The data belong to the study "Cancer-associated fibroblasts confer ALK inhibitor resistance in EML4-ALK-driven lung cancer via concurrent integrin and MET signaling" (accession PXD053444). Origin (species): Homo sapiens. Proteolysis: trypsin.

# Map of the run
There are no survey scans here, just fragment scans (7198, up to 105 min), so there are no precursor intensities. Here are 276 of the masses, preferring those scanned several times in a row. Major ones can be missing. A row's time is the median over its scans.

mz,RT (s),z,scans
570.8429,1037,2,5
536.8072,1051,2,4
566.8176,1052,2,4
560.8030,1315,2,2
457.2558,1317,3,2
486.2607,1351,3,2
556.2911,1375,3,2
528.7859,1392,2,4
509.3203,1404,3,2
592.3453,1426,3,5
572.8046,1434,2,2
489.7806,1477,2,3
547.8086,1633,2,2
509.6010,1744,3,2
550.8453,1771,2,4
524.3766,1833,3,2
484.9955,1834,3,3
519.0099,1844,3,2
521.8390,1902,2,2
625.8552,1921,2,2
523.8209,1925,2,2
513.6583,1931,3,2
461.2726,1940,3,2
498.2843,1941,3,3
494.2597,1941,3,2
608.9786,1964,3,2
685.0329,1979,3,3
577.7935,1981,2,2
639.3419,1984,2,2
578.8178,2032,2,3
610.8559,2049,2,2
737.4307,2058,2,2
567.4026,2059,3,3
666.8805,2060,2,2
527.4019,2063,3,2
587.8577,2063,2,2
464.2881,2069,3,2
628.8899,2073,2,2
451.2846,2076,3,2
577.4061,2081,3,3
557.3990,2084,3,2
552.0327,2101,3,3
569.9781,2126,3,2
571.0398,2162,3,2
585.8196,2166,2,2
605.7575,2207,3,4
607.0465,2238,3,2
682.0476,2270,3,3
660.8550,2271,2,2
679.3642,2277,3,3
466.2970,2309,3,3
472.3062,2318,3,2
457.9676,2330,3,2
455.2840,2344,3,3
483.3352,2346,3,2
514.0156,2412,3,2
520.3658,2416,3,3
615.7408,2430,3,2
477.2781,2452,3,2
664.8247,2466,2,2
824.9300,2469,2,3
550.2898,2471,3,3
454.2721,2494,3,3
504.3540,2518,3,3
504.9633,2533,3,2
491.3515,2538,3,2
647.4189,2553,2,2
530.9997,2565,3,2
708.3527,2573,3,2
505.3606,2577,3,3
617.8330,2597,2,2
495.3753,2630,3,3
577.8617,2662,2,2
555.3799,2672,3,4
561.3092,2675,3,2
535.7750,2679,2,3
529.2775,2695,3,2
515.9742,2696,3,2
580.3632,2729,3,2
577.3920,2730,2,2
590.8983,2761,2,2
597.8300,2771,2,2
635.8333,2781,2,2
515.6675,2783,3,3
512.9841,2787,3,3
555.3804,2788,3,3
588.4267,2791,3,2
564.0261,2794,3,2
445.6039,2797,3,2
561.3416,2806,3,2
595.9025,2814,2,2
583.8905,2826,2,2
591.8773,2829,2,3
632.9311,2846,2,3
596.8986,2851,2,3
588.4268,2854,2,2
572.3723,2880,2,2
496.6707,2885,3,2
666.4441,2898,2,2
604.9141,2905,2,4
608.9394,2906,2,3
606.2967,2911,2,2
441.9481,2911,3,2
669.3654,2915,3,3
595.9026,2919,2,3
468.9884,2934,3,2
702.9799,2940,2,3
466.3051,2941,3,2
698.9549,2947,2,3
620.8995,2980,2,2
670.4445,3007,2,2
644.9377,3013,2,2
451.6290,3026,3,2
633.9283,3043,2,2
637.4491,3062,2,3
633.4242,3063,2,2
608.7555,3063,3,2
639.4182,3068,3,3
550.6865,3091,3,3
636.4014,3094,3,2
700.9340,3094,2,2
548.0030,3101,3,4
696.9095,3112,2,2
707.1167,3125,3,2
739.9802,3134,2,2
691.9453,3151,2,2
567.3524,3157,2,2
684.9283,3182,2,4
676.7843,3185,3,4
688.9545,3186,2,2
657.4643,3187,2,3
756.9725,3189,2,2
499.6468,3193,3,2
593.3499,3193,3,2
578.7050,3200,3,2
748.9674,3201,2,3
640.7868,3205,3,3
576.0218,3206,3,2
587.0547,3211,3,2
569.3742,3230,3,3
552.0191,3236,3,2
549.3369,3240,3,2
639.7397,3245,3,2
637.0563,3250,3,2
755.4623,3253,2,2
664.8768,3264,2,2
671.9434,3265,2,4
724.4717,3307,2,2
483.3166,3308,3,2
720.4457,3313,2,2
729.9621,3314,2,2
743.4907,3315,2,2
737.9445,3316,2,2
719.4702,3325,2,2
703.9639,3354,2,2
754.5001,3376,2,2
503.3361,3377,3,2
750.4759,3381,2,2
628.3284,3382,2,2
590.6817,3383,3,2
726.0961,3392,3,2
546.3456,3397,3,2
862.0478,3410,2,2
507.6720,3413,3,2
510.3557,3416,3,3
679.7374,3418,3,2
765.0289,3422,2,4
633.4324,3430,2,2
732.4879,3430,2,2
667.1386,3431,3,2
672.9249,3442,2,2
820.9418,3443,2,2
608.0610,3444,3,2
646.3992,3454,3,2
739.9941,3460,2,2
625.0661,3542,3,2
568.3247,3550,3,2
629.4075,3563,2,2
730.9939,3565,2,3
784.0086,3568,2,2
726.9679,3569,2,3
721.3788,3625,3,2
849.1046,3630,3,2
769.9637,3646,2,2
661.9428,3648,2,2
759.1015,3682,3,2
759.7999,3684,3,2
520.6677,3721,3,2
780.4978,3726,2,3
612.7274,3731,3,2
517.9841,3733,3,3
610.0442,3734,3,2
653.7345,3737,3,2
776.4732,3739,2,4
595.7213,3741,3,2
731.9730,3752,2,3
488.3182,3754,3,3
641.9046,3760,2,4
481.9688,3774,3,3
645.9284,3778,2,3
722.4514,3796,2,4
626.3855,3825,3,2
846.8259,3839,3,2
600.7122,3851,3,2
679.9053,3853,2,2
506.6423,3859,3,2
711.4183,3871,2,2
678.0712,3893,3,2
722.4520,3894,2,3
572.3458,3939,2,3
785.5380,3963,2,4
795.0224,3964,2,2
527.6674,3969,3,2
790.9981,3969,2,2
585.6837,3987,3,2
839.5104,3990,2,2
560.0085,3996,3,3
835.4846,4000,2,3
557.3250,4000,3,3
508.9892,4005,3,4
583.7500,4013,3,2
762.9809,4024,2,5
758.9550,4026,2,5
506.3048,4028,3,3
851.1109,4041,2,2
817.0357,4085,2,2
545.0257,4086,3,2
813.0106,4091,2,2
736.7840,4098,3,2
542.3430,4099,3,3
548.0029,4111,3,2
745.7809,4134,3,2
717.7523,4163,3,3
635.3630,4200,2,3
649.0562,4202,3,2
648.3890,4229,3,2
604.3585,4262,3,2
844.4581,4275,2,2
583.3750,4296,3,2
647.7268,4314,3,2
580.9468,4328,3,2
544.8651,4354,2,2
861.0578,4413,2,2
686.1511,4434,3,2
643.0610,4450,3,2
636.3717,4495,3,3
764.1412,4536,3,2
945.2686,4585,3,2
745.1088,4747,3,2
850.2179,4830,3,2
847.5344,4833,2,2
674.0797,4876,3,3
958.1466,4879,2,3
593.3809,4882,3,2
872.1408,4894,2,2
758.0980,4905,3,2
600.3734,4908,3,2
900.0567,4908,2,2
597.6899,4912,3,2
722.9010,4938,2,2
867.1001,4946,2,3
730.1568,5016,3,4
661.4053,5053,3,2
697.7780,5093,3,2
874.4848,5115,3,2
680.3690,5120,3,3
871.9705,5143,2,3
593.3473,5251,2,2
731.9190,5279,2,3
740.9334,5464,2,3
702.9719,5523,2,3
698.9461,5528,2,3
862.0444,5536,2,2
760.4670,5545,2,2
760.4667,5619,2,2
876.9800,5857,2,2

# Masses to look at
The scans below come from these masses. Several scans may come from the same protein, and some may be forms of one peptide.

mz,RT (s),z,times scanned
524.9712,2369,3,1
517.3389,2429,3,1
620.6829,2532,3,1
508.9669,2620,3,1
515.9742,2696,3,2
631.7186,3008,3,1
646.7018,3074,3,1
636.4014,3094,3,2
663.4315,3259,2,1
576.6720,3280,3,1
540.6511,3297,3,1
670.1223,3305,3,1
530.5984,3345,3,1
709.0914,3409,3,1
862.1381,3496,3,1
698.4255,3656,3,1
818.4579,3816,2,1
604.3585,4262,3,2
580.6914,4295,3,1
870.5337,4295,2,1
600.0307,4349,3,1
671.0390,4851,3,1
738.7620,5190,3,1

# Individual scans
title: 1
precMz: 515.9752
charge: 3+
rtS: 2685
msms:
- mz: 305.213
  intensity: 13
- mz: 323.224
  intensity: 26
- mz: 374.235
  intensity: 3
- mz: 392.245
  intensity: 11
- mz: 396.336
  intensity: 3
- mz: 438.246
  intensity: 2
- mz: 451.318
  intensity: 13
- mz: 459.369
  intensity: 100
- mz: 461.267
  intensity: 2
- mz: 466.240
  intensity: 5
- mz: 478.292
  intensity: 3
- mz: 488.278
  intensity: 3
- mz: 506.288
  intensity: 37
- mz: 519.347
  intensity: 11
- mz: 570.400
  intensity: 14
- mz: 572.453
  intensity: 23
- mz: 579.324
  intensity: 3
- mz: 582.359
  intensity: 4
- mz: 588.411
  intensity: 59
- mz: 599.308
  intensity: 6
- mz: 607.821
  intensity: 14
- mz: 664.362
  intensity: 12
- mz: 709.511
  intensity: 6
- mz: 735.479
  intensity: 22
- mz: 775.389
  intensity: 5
Proposed sequence: unidentified

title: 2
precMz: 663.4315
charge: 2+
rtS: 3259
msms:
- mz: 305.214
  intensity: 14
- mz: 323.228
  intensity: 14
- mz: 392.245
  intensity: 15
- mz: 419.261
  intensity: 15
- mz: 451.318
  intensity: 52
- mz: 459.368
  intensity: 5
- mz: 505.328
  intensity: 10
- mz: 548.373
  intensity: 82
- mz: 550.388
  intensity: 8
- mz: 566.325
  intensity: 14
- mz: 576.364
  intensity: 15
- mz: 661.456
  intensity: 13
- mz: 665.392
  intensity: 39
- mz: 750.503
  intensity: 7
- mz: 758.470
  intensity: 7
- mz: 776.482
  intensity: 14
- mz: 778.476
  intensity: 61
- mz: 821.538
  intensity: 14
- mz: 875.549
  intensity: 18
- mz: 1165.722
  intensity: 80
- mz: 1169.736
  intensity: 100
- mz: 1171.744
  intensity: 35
Proposed sequence: (tmtpro)-SIASLVK(tmtpro)
Estimated probability: 80%
Alternatives: something else, 20%
What each peak is: 451.318 y1, 550.388 y2, 750.503 y4, 821.538 y5, 392.245 b1, 505.328 b2, 576.364 b3, 776.482 b5, 875.549 b6, 758.470 b5-H2O, 548.373 a3, 305.214 intact tag

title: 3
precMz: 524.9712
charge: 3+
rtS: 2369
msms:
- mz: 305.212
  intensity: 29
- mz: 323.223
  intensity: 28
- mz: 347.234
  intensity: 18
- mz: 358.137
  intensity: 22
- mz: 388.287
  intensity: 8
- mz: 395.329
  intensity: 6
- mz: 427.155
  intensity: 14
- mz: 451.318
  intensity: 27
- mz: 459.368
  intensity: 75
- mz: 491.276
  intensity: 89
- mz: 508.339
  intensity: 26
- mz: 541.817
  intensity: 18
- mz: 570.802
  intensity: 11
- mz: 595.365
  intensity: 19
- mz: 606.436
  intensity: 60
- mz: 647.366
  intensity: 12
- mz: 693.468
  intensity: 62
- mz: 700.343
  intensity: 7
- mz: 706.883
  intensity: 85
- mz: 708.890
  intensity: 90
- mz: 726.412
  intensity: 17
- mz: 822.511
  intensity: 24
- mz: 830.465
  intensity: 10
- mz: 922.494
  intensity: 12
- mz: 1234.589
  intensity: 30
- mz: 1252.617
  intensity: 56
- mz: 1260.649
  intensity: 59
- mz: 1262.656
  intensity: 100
Proposed sequence: (tmtpro)-ADLSRMSGK(tmtpro)
Estimated probability: 99%
Alternatives: none in contention
What each peak is: 451.318 y1, 508.339 y2, 595.365 y3, 726.412 y4, 541.817 y7^2+, 491.276 b2, 830.465 b5-NH3, 305.212 intact tag

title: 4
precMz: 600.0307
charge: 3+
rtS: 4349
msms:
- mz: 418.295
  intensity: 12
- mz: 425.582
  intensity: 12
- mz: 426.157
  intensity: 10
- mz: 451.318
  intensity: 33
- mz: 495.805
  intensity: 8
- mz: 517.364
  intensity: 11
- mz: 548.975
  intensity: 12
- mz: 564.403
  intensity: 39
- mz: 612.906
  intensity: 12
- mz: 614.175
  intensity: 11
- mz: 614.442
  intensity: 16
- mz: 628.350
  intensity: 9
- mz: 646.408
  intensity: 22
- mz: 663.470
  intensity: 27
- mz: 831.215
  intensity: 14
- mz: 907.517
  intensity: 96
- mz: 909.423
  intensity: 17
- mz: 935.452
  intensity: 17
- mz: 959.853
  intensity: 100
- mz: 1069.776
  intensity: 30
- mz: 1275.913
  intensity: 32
Proposed sequence: (tmtpro)-IVEFNPMVLK(tmtpro)
Estimated probability: 99%
Alternatives: none in contention
What each peak is: 451.318 y1, 564.403 y2, 663.470 y3, 418.295 b1, 517.364 b2, 646.408 b3, 907.517 b5

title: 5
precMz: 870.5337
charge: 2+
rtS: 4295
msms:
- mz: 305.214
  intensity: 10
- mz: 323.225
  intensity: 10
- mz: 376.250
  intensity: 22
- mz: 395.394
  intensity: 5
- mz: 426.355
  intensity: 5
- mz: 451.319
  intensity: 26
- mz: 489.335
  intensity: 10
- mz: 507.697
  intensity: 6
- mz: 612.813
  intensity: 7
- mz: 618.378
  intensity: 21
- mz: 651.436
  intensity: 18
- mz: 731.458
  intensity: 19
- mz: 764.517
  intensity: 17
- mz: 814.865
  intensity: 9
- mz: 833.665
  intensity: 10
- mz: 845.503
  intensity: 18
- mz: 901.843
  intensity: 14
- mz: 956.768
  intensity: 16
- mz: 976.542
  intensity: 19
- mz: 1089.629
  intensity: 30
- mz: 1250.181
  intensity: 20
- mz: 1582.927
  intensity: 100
Proposed sequence: (tmtpro)-ALELNMLSLK(tmtpro)
Estimated probability: 99%
Alternatives: none in contention
What each peak is: 451.319 y1, 651.436 y3, 764.517 y4, 376.250 b1, 489.335 b2, 618.378 b3, 731.458 b4, 845.503 b5, 976.542 b6, 1089.629 b7, 305.214 intact tag

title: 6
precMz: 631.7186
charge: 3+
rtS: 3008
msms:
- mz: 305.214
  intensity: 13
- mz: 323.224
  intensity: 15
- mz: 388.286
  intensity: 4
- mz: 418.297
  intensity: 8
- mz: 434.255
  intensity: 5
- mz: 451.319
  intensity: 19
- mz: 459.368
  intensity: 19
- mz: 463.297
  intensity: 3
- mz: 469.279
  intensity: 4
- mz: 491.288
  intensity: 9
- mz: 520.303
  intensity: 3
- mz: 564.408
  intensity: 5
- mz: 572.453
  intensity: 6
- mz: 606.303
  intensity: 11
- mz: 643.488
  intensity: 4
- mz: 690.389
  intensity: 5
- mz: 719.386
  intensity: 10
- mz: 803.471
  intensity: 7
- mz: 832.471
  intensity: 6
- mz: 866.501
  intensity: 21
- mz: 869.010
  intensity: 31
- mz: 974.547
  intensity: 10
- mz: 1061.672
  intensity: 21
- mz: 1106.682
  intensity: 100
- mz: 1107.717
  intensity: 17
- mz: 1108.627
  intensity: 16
Proposed sequence: (tmtpro)-EGDLIAAQARLK(tmtpro)
Estimated probability: 99%
Alternatives: none in contention
What each peak is: 451.319 y1, 564.408 y2, 1061.672 y7, 434.255 b1, 606.303 b3, 719.386 b4, 832.471 b5, 974.547 b7, 305.214 intact tag

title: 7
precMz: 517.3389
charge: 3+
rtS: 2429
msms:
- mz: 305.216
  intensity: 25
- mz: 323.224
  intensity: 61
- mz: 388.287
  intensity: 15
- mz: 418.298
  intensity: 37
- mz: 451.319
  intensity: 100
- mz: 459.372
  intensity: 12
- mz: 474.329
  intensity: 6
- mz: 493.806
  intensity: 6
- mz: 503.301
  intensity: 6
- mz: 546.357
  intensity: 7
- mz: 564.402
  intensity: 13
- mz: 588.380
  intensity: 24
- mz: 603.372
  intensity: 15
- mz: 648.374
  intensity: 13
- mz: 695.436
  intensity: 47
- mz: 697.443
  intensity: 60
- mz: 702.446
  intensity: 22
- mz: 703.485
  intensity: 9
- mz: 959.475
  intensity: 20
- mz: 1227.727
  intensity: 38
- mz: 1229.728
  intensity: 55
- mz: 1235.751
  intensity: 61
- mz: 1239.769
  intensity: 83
Proposed sequence: (tmtpro)-LQGVQRIK(tmtpro)
Estimated probability: 95%
Alternatives: none in contention
What each peak is: 451.319 y1, 564.402 y2, 418.298 b1, 546.357 b2, 603.372 b3, 702.446 b4, 493.806 b6^2+, 305.216 intact tag

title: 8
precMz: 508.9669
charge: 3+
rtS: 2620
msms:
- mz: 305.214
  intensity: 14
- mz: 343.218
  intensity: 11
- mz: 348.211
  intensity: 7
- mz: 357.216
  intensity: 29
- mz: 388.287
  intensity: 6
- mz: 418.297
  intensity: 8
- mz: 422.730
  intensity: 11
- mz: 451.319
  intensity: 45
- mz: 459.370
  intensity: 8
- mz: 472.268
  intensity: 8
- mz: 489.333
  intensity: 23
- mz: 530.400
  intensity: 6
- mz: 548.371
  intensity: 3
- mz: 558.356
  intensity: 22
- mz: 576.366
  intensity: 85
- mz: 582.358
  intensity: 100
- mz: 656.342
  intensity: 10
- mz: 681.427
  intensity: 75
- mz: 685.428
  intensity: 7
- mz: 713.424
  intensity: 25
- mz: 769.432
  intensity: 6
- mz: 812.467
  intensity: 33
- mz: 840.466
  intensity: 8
Proposed sequence: (tmtpro)-LASHMVMK(tmtpro)
Estimated probability: 99%
Alternatives: none in contention
What each peak is: 451.319 y1, 582.358 y2, 681.427 y3, 812.467 y4, 418.297 b1, 489.333 b2, 576.366 b3, 713.424 b4, 357.216 b4^2+, 472.268 b6^2+, 558.356 b3-H2O, 348.211 b4-H2O^2+, 548.371 a3, 685.428 a4, 305.214 intact tag

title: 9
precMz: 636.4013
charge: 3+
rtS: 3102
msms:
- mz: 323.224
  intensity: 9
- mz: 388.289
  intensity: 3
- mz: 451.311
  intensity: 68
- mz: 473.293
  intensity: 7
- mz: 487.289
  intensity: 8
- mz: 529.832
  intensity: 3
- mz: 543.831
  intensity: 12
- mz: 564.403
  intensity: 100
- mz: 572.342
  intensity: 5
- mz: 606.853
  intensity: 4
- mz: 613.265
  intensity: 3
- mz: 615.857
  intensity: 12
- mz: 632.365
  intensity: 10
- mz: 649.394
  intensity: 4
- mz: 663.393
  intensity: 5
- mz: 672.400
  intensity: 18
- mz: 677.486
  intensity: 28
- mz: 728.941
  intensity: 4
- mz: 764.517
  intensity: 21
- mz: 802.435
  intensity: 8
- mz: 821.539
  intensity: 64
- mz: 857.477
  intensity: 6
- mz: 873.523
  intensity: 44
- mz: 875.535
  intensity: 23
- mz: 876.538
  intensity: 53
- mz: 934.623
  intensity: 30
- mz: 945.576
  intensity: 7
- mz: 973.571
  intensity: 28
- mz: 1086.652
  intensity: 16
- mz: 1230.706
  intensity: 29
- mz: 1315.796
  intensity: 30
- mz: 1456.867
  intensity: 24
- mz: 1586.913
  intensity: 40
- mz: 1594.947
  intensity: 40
Proposed sequence: (tmtpro)-RTSPQVLGSILK(tmtpro)
Estimated probability: 99%
Alternatives: none in contention
What each peak is: 564.403 y2, 677.486 y3, 764.517 y4, 821.539 y5, 934.623 y6, 649.394 b3, 973.571 b6, 487.289 b6^2+, 1086.652 b7, 543.831 b7^2+, 572.342 b8^2+, 1230.706 b9, 615.857 b9^2+, 672.400 b10^2+, 1456.867 b11, 728.941 b11^2+, 632.365 b3-NH3, 857.477 b5-NH3, 606.853 b9-H2O^2+, 663.393 b10-H2O^2+, 945.576 a6

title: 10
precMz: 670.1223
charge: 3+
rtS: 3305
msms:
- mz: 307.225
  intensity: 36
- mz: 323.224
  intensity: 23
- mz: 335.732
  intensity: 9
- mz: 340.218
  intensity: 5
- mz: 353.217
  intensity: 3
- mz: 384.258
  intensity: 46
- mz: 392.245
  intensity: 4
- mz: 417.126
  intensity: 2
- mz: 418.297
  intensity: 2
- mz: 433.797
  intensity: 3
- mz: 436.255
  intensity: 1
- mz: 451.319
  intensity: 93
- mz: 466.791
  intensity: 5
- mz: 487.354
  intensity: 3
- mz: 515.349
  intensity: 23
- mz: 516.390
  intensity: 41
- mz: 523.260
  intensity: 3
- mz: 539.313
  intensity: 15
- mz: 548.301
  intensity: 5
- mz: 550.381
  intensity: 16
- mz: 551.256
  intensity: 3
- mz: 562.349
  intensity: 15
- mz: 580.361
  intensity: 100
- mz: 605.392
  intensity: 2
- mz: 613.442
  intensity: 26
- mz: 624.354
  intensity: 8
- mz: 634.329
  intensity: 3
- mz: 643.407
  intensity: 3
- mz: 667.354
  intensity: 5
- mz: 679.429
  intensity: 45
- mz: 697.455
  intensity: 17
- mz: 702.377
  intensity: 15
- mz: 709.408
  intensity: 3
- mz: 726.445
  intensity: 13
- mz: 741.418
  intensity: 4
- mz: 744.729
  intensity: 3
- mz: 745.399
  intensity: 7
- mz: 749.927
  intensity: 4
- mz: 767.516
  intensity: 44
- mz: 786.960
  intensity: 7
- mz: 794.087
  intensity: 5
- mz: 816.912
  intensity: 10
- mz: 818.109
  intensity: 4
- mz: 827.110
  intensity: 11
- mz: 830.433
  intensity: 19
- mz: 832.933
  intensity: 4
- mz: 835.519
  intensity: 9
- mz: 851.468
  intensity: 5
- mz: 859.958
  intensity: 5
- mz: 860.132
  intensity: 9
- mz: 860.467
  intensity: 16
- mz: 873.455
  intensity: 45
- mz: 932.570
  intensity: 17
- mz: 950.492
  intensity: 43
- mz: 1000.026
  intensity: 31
Proposed sequence: unidentified

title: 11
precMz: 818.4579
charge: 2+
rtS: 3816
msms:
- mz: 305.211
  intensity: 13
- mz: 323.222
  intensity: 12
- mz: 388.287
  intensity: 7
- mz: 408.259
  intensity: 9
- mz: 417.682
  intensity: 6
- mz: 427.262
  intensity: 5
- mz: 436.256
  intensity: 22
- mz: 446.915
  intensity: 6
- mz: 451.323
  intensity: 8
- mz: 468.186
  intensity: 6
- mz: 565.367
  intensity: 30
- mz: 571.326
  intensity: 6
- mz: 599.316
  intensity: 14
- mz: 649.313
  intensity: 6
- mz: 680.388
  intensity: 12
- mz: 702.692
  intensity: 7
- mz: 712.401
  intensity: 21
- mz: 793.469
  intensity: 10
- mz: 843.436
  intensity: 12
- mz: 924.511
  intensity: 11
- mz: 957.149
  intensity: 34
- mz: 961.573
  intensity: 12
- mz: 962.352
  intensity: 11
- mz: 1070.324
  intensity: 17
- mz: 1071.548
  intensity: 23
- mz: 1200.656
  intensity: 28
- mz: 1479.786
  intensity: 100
Proposed sequence: (tmtpro)-MYLMLDNK(tmtpro)
Estimated probability: 99%
Alternatives: none in contention
What each peak is: 451.323 y1, 565.367 y2, 680.388 y3, 793.469 y4, 924.511 y5, 1200.656 y7, 436.256 b1, 599.316 b2, 712.401 b3, 843.436 b4, 1071.548 b6, 408.259 a1, 571.326 a2, 305.211 intact tag

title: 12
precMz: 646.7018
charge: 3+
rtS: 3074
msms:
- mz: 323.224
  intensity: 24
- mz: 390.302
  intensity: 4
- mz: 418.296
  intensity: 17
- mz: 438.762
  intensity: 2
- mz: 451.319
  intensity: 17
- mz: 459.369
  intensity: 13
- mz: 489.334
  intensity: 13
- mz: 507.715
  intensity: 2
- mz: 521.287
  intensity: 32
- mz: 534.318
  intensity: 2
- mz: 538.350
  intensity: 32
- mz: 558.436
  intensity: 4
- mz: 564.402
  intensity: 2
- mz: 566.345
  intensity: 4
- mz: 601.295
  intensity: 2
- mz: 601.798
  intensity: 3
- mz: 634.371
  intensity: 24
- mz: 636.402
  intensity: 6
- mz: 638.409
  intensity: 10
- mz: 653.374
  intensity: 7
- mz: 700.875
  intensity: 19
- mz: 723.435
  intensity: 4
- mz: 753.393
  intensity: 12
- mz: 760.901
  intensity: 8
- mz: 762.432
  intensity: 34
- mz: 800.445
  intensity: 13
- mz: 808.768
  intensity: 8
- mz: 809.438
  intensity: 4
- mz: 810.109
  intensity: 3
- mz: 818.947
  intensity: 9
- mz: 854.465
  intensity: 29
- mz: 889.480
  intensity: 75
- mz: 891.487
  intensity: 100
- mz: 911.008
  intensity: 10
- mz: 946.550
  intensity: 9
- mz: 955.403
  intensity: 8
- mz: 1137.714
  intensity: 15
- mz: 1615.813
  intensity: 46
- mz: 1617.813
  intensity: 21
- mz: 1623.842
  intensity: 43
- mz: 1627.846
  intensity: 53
Proposed sequence: (tmtpro)-LAFSSTARFDSK(tmtpro)
Estimated probability: 99%
Alternatives: none in contention
What each peak is: 451.319 y1, 538.350 y2, 653.374 y3, 800.445 y4, 760.901 y11^2+, 418.296 b1, 489.334 b2, 636.402 b3, 723.435 b4, 700.875 b10^2+, 390.302 a1

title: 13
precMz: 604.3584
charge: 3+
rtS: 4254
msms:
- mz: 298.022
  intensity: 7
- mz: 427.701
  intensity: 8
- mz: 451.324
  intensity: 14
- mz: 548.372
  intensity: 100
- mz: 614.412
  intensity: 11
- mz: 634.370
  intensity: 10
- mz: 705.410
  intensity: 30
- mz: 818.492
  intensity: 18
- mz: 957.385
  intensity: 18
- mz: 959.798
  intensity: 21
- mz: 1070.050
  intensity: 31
Proposed sequence: (tmtpro)-DLTALSNMLPK(tmtpro)
Estimated probability: 99%
Alternatives: none in contention
What each peak is: 451.324 y1, 548.372 y2, 634.370 b3, 705.410 b4, 818.492 b5

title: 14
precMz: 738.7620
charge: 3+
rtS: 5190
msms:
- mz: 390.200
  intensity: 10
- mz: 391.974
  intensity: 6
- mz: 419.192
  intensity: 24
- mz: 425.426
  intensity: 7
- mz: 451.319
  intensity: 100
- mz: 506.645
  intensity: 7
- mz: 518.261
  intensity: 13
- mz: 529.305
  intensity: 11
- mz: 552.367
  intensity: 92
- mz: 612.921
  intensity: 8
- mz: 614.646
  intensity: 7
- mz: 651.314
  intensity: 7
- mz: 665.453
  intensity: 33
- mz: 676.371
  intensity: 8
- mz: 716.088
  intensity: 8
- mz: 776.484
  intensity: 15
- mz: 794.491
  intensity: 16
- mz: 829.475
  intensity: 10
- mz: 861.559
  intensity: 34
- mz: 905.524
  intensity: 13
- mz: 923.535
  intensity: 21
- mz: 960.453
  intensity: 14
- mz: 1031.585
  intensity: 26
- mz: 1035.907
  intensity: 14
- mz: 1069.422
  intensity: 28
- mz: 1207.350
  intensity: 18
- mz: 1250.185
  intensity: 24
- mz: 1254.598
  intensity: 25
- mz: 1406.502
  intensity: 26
Proposed sequence: (tmtpro)-SHFIEIFLEELTK(tmtpro)
Estimated probability: 99%
Alternatives: none in contention
What each peak is: 451.319 y1, 552.367 y2, 665.453 y3, 794.491 y4, 923.535 y5, 529.305 b2, 676.371 b3, 1031.585 b6, 776.484 y4-H2O, 905.524 y5-H2O, 390.200 internal FIE

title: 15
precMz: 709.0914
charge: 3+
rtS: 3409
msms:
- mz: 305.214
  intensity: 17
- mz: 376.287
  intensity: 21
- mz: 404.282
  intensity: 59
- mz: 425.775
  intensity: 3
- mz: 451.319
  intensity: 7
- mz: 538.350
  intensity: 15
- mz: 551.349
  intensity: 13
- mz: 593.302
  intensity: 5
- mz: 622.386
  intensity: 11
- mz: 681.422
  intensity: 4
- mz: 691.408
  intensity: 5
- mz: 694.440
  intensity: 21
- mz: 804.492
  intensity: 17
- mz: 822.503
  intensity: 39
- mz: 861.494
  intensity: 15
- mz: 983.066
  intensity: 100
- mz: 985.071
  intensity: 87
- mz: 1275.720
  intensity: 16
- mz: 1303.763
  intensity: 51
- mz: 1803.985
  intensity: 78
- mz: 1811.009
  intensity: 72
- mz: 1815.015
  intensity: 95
Proposed sequence: (tmtpro)-VFASLPQVERGVSK(tmtpro)
Estimated probability: 99%
Alternatives: none in contention
What each peak is: 451.319 y1, 538.350 y2, 694.440 y4, 425.775 y5^2+, 1303.763 y9, 861.494 y13^2+, 404.282 b1, 551.349 b2, 622.386 b3, 822.503 b5, 1275.720 b9, 691.408 b4-H2O, 804.492 b5-H2O, 376.287 a1, 305.214 intact tag

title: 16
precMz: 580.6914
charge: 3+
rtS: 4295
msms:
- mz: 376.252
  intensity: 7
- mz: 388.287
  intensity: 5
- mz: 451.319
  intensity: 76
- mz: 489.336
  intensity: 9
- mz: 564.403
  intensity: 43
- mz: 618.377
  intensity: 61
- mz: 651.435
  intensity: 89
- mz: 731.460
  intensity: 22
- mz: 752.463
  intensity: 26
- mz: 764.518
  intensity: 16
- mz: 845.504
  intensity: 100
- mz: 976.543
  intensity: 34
Same neutral mass as scan 5, at another charge and at about the same time. Recurring here: scan 5's b2, b3, b4, b5, b6, y1, y3 and y4.
Proposed sequence: (tmtpro)-ALELNMLSLK(tmtpro)
Estimated probability: 99%
Alternatives: none in contention
What each peak is: 451.319 y1, 564.403 y2, 651.435 y3, 764.518 y4, 376.252 b1, 489.336 b2, 618.377 b3, 731.460 b4, 845.504 b5, 976.543 b6

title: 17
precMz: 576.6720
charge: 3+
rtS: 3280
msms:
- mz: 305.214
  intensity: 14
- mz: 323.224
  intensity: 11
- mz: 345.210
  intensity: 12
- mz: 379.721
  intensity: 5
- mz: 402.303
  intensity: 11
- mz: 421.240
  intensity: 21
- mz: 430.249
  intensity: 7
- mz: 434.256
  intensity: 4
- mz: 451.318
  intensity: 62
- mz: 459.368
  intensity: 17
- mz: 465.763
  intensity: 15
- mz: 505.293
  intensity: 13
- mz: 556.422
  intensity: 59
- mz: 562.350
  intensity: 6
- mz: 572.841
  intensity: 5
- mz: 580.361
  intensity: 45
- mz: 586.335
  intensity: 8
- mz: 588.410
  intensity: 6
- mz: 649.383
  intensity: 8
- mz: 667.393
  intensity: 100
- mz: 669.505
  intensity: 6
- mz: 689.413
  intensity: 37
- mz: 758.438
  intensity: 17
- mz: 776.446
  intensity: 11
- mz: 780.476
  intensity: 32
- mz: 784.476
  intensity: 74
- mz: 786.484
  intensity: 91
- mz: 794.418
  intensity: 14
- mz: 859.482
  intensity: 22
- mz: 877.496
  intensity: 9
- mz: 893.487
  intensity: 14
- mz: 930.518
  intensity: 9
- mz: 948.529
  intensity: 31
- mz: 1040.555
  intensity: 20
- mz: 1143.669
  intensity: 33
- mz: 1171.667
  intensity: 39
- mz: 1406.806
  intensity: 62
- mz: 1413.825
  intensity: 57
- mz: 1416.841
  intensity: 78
Proposed sequence: (tmtpro)-EAALSTALSEK(tmtpro)
Estimated probability: 99%
Alternatives: none in contention
What each peak is: 451.318 y1, 580.361 y2, 667.393 y3, 780.476 y4, 434.256 b1, 505.293 b2, 689.413 b4, 776.446 b5, 877.496 b6, 948.529 b7, 562.350 y2-H2O, 649.383 y3-H2O, 758.438 b5-H2O, 859.482 b6-H2O, 930.518 b7-H2O, 305.214 intact tag

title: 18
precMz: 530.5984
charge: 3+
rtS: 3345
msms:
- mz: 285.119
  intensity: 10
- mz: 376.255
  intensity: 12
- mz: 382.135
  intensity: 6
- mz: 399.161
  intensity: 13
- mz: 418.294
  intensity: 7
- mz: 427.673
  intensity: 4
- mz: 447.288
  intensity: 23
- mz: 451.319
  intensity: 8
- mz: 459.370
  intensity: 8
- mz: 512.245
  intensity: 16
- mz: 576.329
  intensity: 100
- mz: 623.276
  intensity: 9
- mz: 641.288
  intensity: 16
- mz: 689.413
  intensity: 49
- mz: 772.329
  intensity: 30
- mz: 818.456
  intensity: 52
Proposed sequence: (tmtpro)-AAELEMELNEH
Estimated probability: 99%
Alternatives: none in contention
What each peak is: 285.119 y2, 399.161 y3, 512.245 y4, 641.288 y5, 772.329 y6, 376.255 b1, 447.288 b2, 576.329 b3, 689.413 b4, 818.456 b5, 382.135 y3-NH3, 623.276 y5-H2O

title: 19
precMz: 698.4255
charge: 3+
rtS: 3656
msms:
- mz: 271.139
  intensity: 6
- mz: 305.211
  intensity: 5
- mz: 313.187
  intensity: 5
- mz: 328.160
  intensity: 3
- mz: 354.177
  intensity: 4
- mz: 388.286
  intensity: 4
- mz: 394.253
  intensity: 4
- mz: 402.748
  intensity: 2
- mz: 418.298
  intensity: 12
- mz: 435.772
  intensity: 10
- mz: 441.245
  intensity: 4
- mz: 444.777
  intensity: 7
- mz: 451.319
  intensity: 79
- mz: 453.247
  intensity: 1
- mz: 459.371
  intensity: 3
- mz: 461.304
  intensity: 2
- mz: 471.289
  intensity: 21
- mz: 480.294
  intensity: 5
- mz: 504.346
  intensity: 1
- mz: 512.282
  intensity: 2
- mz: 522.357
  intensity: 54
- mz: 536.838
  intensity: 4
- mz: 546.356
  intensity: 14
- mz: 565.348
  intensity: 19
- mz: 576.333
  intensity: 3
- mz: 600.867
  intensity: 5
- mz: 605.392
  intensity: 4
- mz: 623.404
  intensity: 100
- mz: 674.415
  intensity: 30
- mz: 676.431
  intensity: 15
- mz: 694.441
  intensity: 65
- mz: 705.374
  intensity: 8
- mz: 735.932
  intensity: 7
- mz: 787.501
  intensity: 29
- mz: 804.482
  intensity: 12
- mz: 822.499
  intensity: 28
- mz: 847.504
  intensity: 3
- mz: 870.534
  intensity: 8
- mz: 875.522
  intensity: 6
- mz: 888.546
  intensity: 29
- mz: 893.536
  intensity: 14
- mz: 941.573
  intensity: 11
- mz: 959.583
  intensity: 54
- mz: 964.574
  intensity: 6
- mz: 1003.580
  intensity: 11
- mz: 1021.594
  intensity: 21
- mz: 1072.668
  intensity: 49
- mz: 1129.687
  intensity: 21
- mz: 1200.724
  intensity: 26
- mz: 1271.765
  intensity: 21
Proposed sequence: (tmtpro)-IQQLTALGAAQATAK(tmtpro)
Estimated probability: 99%
Alternatives: none in contention
What each peak is: 451.319 y1, 522.357 y2, 623.404 y3, 694.441 y4, 822.499 y5, 893.536 y6, 964.574 y7, 1021.594 y8, 418.298 b1, 546.356 b2, 674.415 b3, 787.501 b4, 888.546 b5, 959.583 b6, 1072.668 b7, 1129.687 b8, 1200.724 b9, 1271.765 b10, 504.346 y2-H2O, 605.392 y3-H2O, 676.431 y4-H2O, 804.482 y5-H2O, 402.748 y5-H2O^2+, 875.522 y6-H2O, 1003.580 y8-H2O, 870.534 b5-H2O, 941.573 b6-H2O, 271.139 internal AAQ, 313.187 internal ALGA, 328.160 internal GAAQ

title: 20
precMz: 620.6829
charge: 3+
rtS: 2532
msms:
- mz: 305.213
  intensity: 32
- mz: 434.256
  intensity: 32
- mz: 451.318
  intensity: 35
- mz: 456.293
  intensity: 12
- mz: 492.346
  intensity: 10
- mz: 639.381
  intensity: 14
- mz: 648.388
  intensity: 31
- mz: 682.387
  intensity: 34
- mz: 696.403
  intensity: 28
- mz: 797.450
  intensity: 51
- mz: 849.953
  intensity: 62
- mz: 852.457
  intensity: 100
Proposed sequence: (tmtpro)-ETIC(cam)RVTGGMK(tmtpro)
Estimated probability: 99%
Alternatives: none in contention
What each peak is: 451.318 y1, 639.381 y3, 696.403 y4, 797.450 y5, 434.256 b1, 648.388 b3, 305.213 intact tag

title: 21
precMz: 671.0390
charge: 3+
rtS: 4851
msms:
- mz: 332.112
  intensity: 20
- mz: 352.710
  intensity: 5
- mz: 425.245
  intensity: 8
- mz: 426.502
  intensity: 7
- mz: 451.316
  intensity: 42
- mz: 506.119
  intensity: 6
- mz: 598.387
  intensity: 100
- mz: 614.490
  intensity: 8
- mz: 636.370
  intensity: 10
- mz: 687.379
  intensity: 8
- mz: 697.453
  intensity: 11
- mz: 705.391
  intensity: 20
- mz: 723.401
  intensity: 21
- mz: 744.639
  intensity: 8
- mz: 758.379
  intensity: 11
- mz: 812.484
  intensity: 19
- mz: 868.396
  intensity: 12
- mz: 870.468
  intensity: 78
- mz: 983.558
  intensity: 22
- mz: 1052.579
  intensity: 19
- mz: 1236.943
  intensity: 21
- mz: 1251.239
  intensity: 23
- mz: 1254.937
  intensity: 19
Proposed sequence: (tmtpro)-MLSSFLSEDVFK(tmtpro)
Estimated probability: 99%
Alternatives: none in contention
What each peak is: 451.316 y1, 598.387 y2, 697.453 y3, 812.484 y4, 636.370 b3, 723.401 b4, 870.468 b5, 983.558 b6, 705.391 b4-H2O, 1052.579 b7-H2O

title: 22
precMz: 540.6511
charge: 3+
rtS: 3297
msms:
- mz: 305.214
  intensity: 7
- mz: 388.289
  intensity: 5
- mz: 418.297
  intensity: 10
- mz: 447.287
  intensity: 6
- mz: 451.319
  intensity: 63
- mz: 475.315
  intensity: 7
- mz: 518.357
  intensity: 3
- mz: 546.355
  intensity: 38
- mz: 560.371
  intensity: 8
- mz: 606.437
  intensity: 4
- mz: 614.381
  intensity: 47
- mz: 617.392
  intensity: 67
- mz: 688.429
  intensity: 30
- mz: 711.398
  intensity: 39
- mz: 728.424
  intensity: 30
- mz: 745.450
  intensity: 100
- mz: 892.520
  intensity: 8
Proposed sequence: (tmtpro)-LGAAAGFNYK(tmtpro)
Estimated probability: 99%
Alternatives: none in contention
What each peak is: 451.319 y1, 614.381 y2, 728.424 y3, 418.297 b1, 475.315 b2, 546.355 b3, 617.392 b4, 688.429 b5, 745.450 b6, 892.520 b7, 711.398 y3-NH3, 518.357 a3, 305.214 intact tag

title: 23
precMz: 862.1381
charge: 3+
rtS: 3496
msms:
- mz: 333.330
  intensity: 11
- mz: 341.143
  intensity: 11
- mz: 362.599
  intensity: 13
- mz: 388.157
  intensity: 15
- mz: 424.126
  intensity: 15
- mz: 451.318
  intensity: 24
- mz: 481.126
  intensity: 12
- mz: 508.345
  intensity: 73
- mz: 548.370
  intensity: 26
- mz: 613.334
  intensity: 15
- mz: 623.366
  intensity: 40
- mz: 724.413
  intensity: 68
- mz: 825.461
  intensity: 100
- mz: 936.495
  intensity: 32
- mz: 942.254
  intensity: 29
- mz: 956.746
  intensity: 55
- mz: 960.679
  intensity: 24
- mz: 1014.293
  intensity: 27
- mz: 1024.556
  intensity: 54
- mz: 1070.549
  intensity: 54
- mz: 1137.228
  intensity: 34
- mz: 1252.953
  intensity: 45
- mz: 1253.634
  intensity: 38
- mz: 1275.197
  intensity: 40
Proposed sequence: (tmtpro)-RSALQSINEWAAQTTDGK(tmtpro)
Estimated probability: 90%
Alternatives: none in contention
What each peak is: 451.318 y1, 623.366 y3, 724.413 y4, 825.461 y5, 1024.556 y7, 936.495 y6-NH3

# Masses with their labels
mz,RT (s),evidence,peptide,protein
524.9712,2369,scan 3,(tmtpro)-ADLSRMSGK(tmtpro),SERPINH1
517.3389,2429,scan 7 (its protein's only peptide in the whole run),(tmtpro)-LQGVQRIK(tmtpro),ATP7A (rests on one peptide)
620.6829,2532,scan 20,(tmtpro)-ETIC(cam)RVTGGMK(tmtpro),RPS14
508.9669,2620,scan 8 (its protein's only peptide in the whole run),(tmtpro)-LASHMVMK(tmtpro),APOL2 (rests on one peptide)
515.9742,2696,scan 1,not assigned,-
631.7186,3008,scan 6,(tmtpro)-EGDLIAAQARLK(tmtpro),LMNA
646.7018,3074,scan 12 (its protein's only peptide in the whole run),(tmtpro)-LAFSSTARFDSK(tmtpro),PMPCA (rests on one peptide)
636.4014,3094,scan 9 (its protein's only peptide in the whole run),(tmtpro)-RTSPQVLGSILK(tmtpro),NUFIP2 (rests on one peptide)
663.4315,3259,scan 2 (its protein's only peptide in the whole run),(tmtpro)-SIASLVK(tmtpro) (uncertain),"RCOR1, if the peptide is right (rests on one peptide)"
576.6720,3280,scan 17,(tmtpro)-EAALSTALSEK(tmtpro),LMNA
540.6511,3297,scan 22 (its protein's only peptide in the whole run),(tmtpro)-LGAAAGFNYK(tmtpro),TP53I3 (rests on one peptide)
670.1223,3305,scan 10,not assigned,-
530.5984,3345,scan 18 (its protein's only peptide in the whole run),(tmtpro)-AAELEMELNEH,PFDN2 (rests on one peptide)
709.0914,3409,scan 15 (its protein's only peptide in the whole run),(tmtpro)-VFASLPQVERGVSK(tmtpro),WDR1 (rests on one peptide)
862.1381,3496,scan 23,(tmtpro)-RSALQSINEWAAQTTDGK(tmtpro),SERPINH1
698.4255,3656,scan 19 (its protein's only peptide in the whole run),(tmtpro)-IQQLTALGAAQATAK(tmtpro),PFDN5 (rests on one peptide)
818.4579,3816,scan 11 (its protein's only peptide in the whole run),(tmtpro)-MYLMLDNK(tmtpro),STAT1 (rests on one peptide)
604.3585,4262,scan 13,(tmtpro)-DLTALSNMLPK(tmtpro),ANPEP
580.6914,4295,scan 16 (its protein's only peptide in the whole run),(tmtpro)-ALELNMLSLK(tmtpro),PSAT1 (rests on one peptide)
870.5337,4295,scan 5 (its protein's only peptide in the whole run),(tmtpro)-ALELNMLSLK(tmtpro),PSAT1 (rests on one peptide)
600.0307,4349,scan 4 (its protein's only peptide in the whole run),(tmtpro)-IVEFNPMVLK(tmtpro),GLT8D2 (rests on one peptide)
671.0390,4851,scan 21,(tmtpro)-MLSSFLSEDVFK(tmtpro),ANPEP
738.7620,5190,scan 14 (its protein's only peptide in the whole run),(tmtpro)-SHFIEIFLEELTK(tmtpro),RRP1 (rests on one peptide)

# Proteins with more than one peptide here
- Scans 3 and 23: 2 peptides of Serpin H1 (SERPINH1, P50454). These scans cover residues 167-184 and 335-343 of its 418 residues.
- Scans 6 and 17: 2 peptides of Prelamin-A/C (LMNA, P02545). These scans cover residues 124-135 and 145-155 of its 664 residues.
- Scans 13 and 21: 2 peptides of Aminopeptidase N (ANPEP, P15144). These scans cover residues 242-252 and 486-497 of its 967 residues.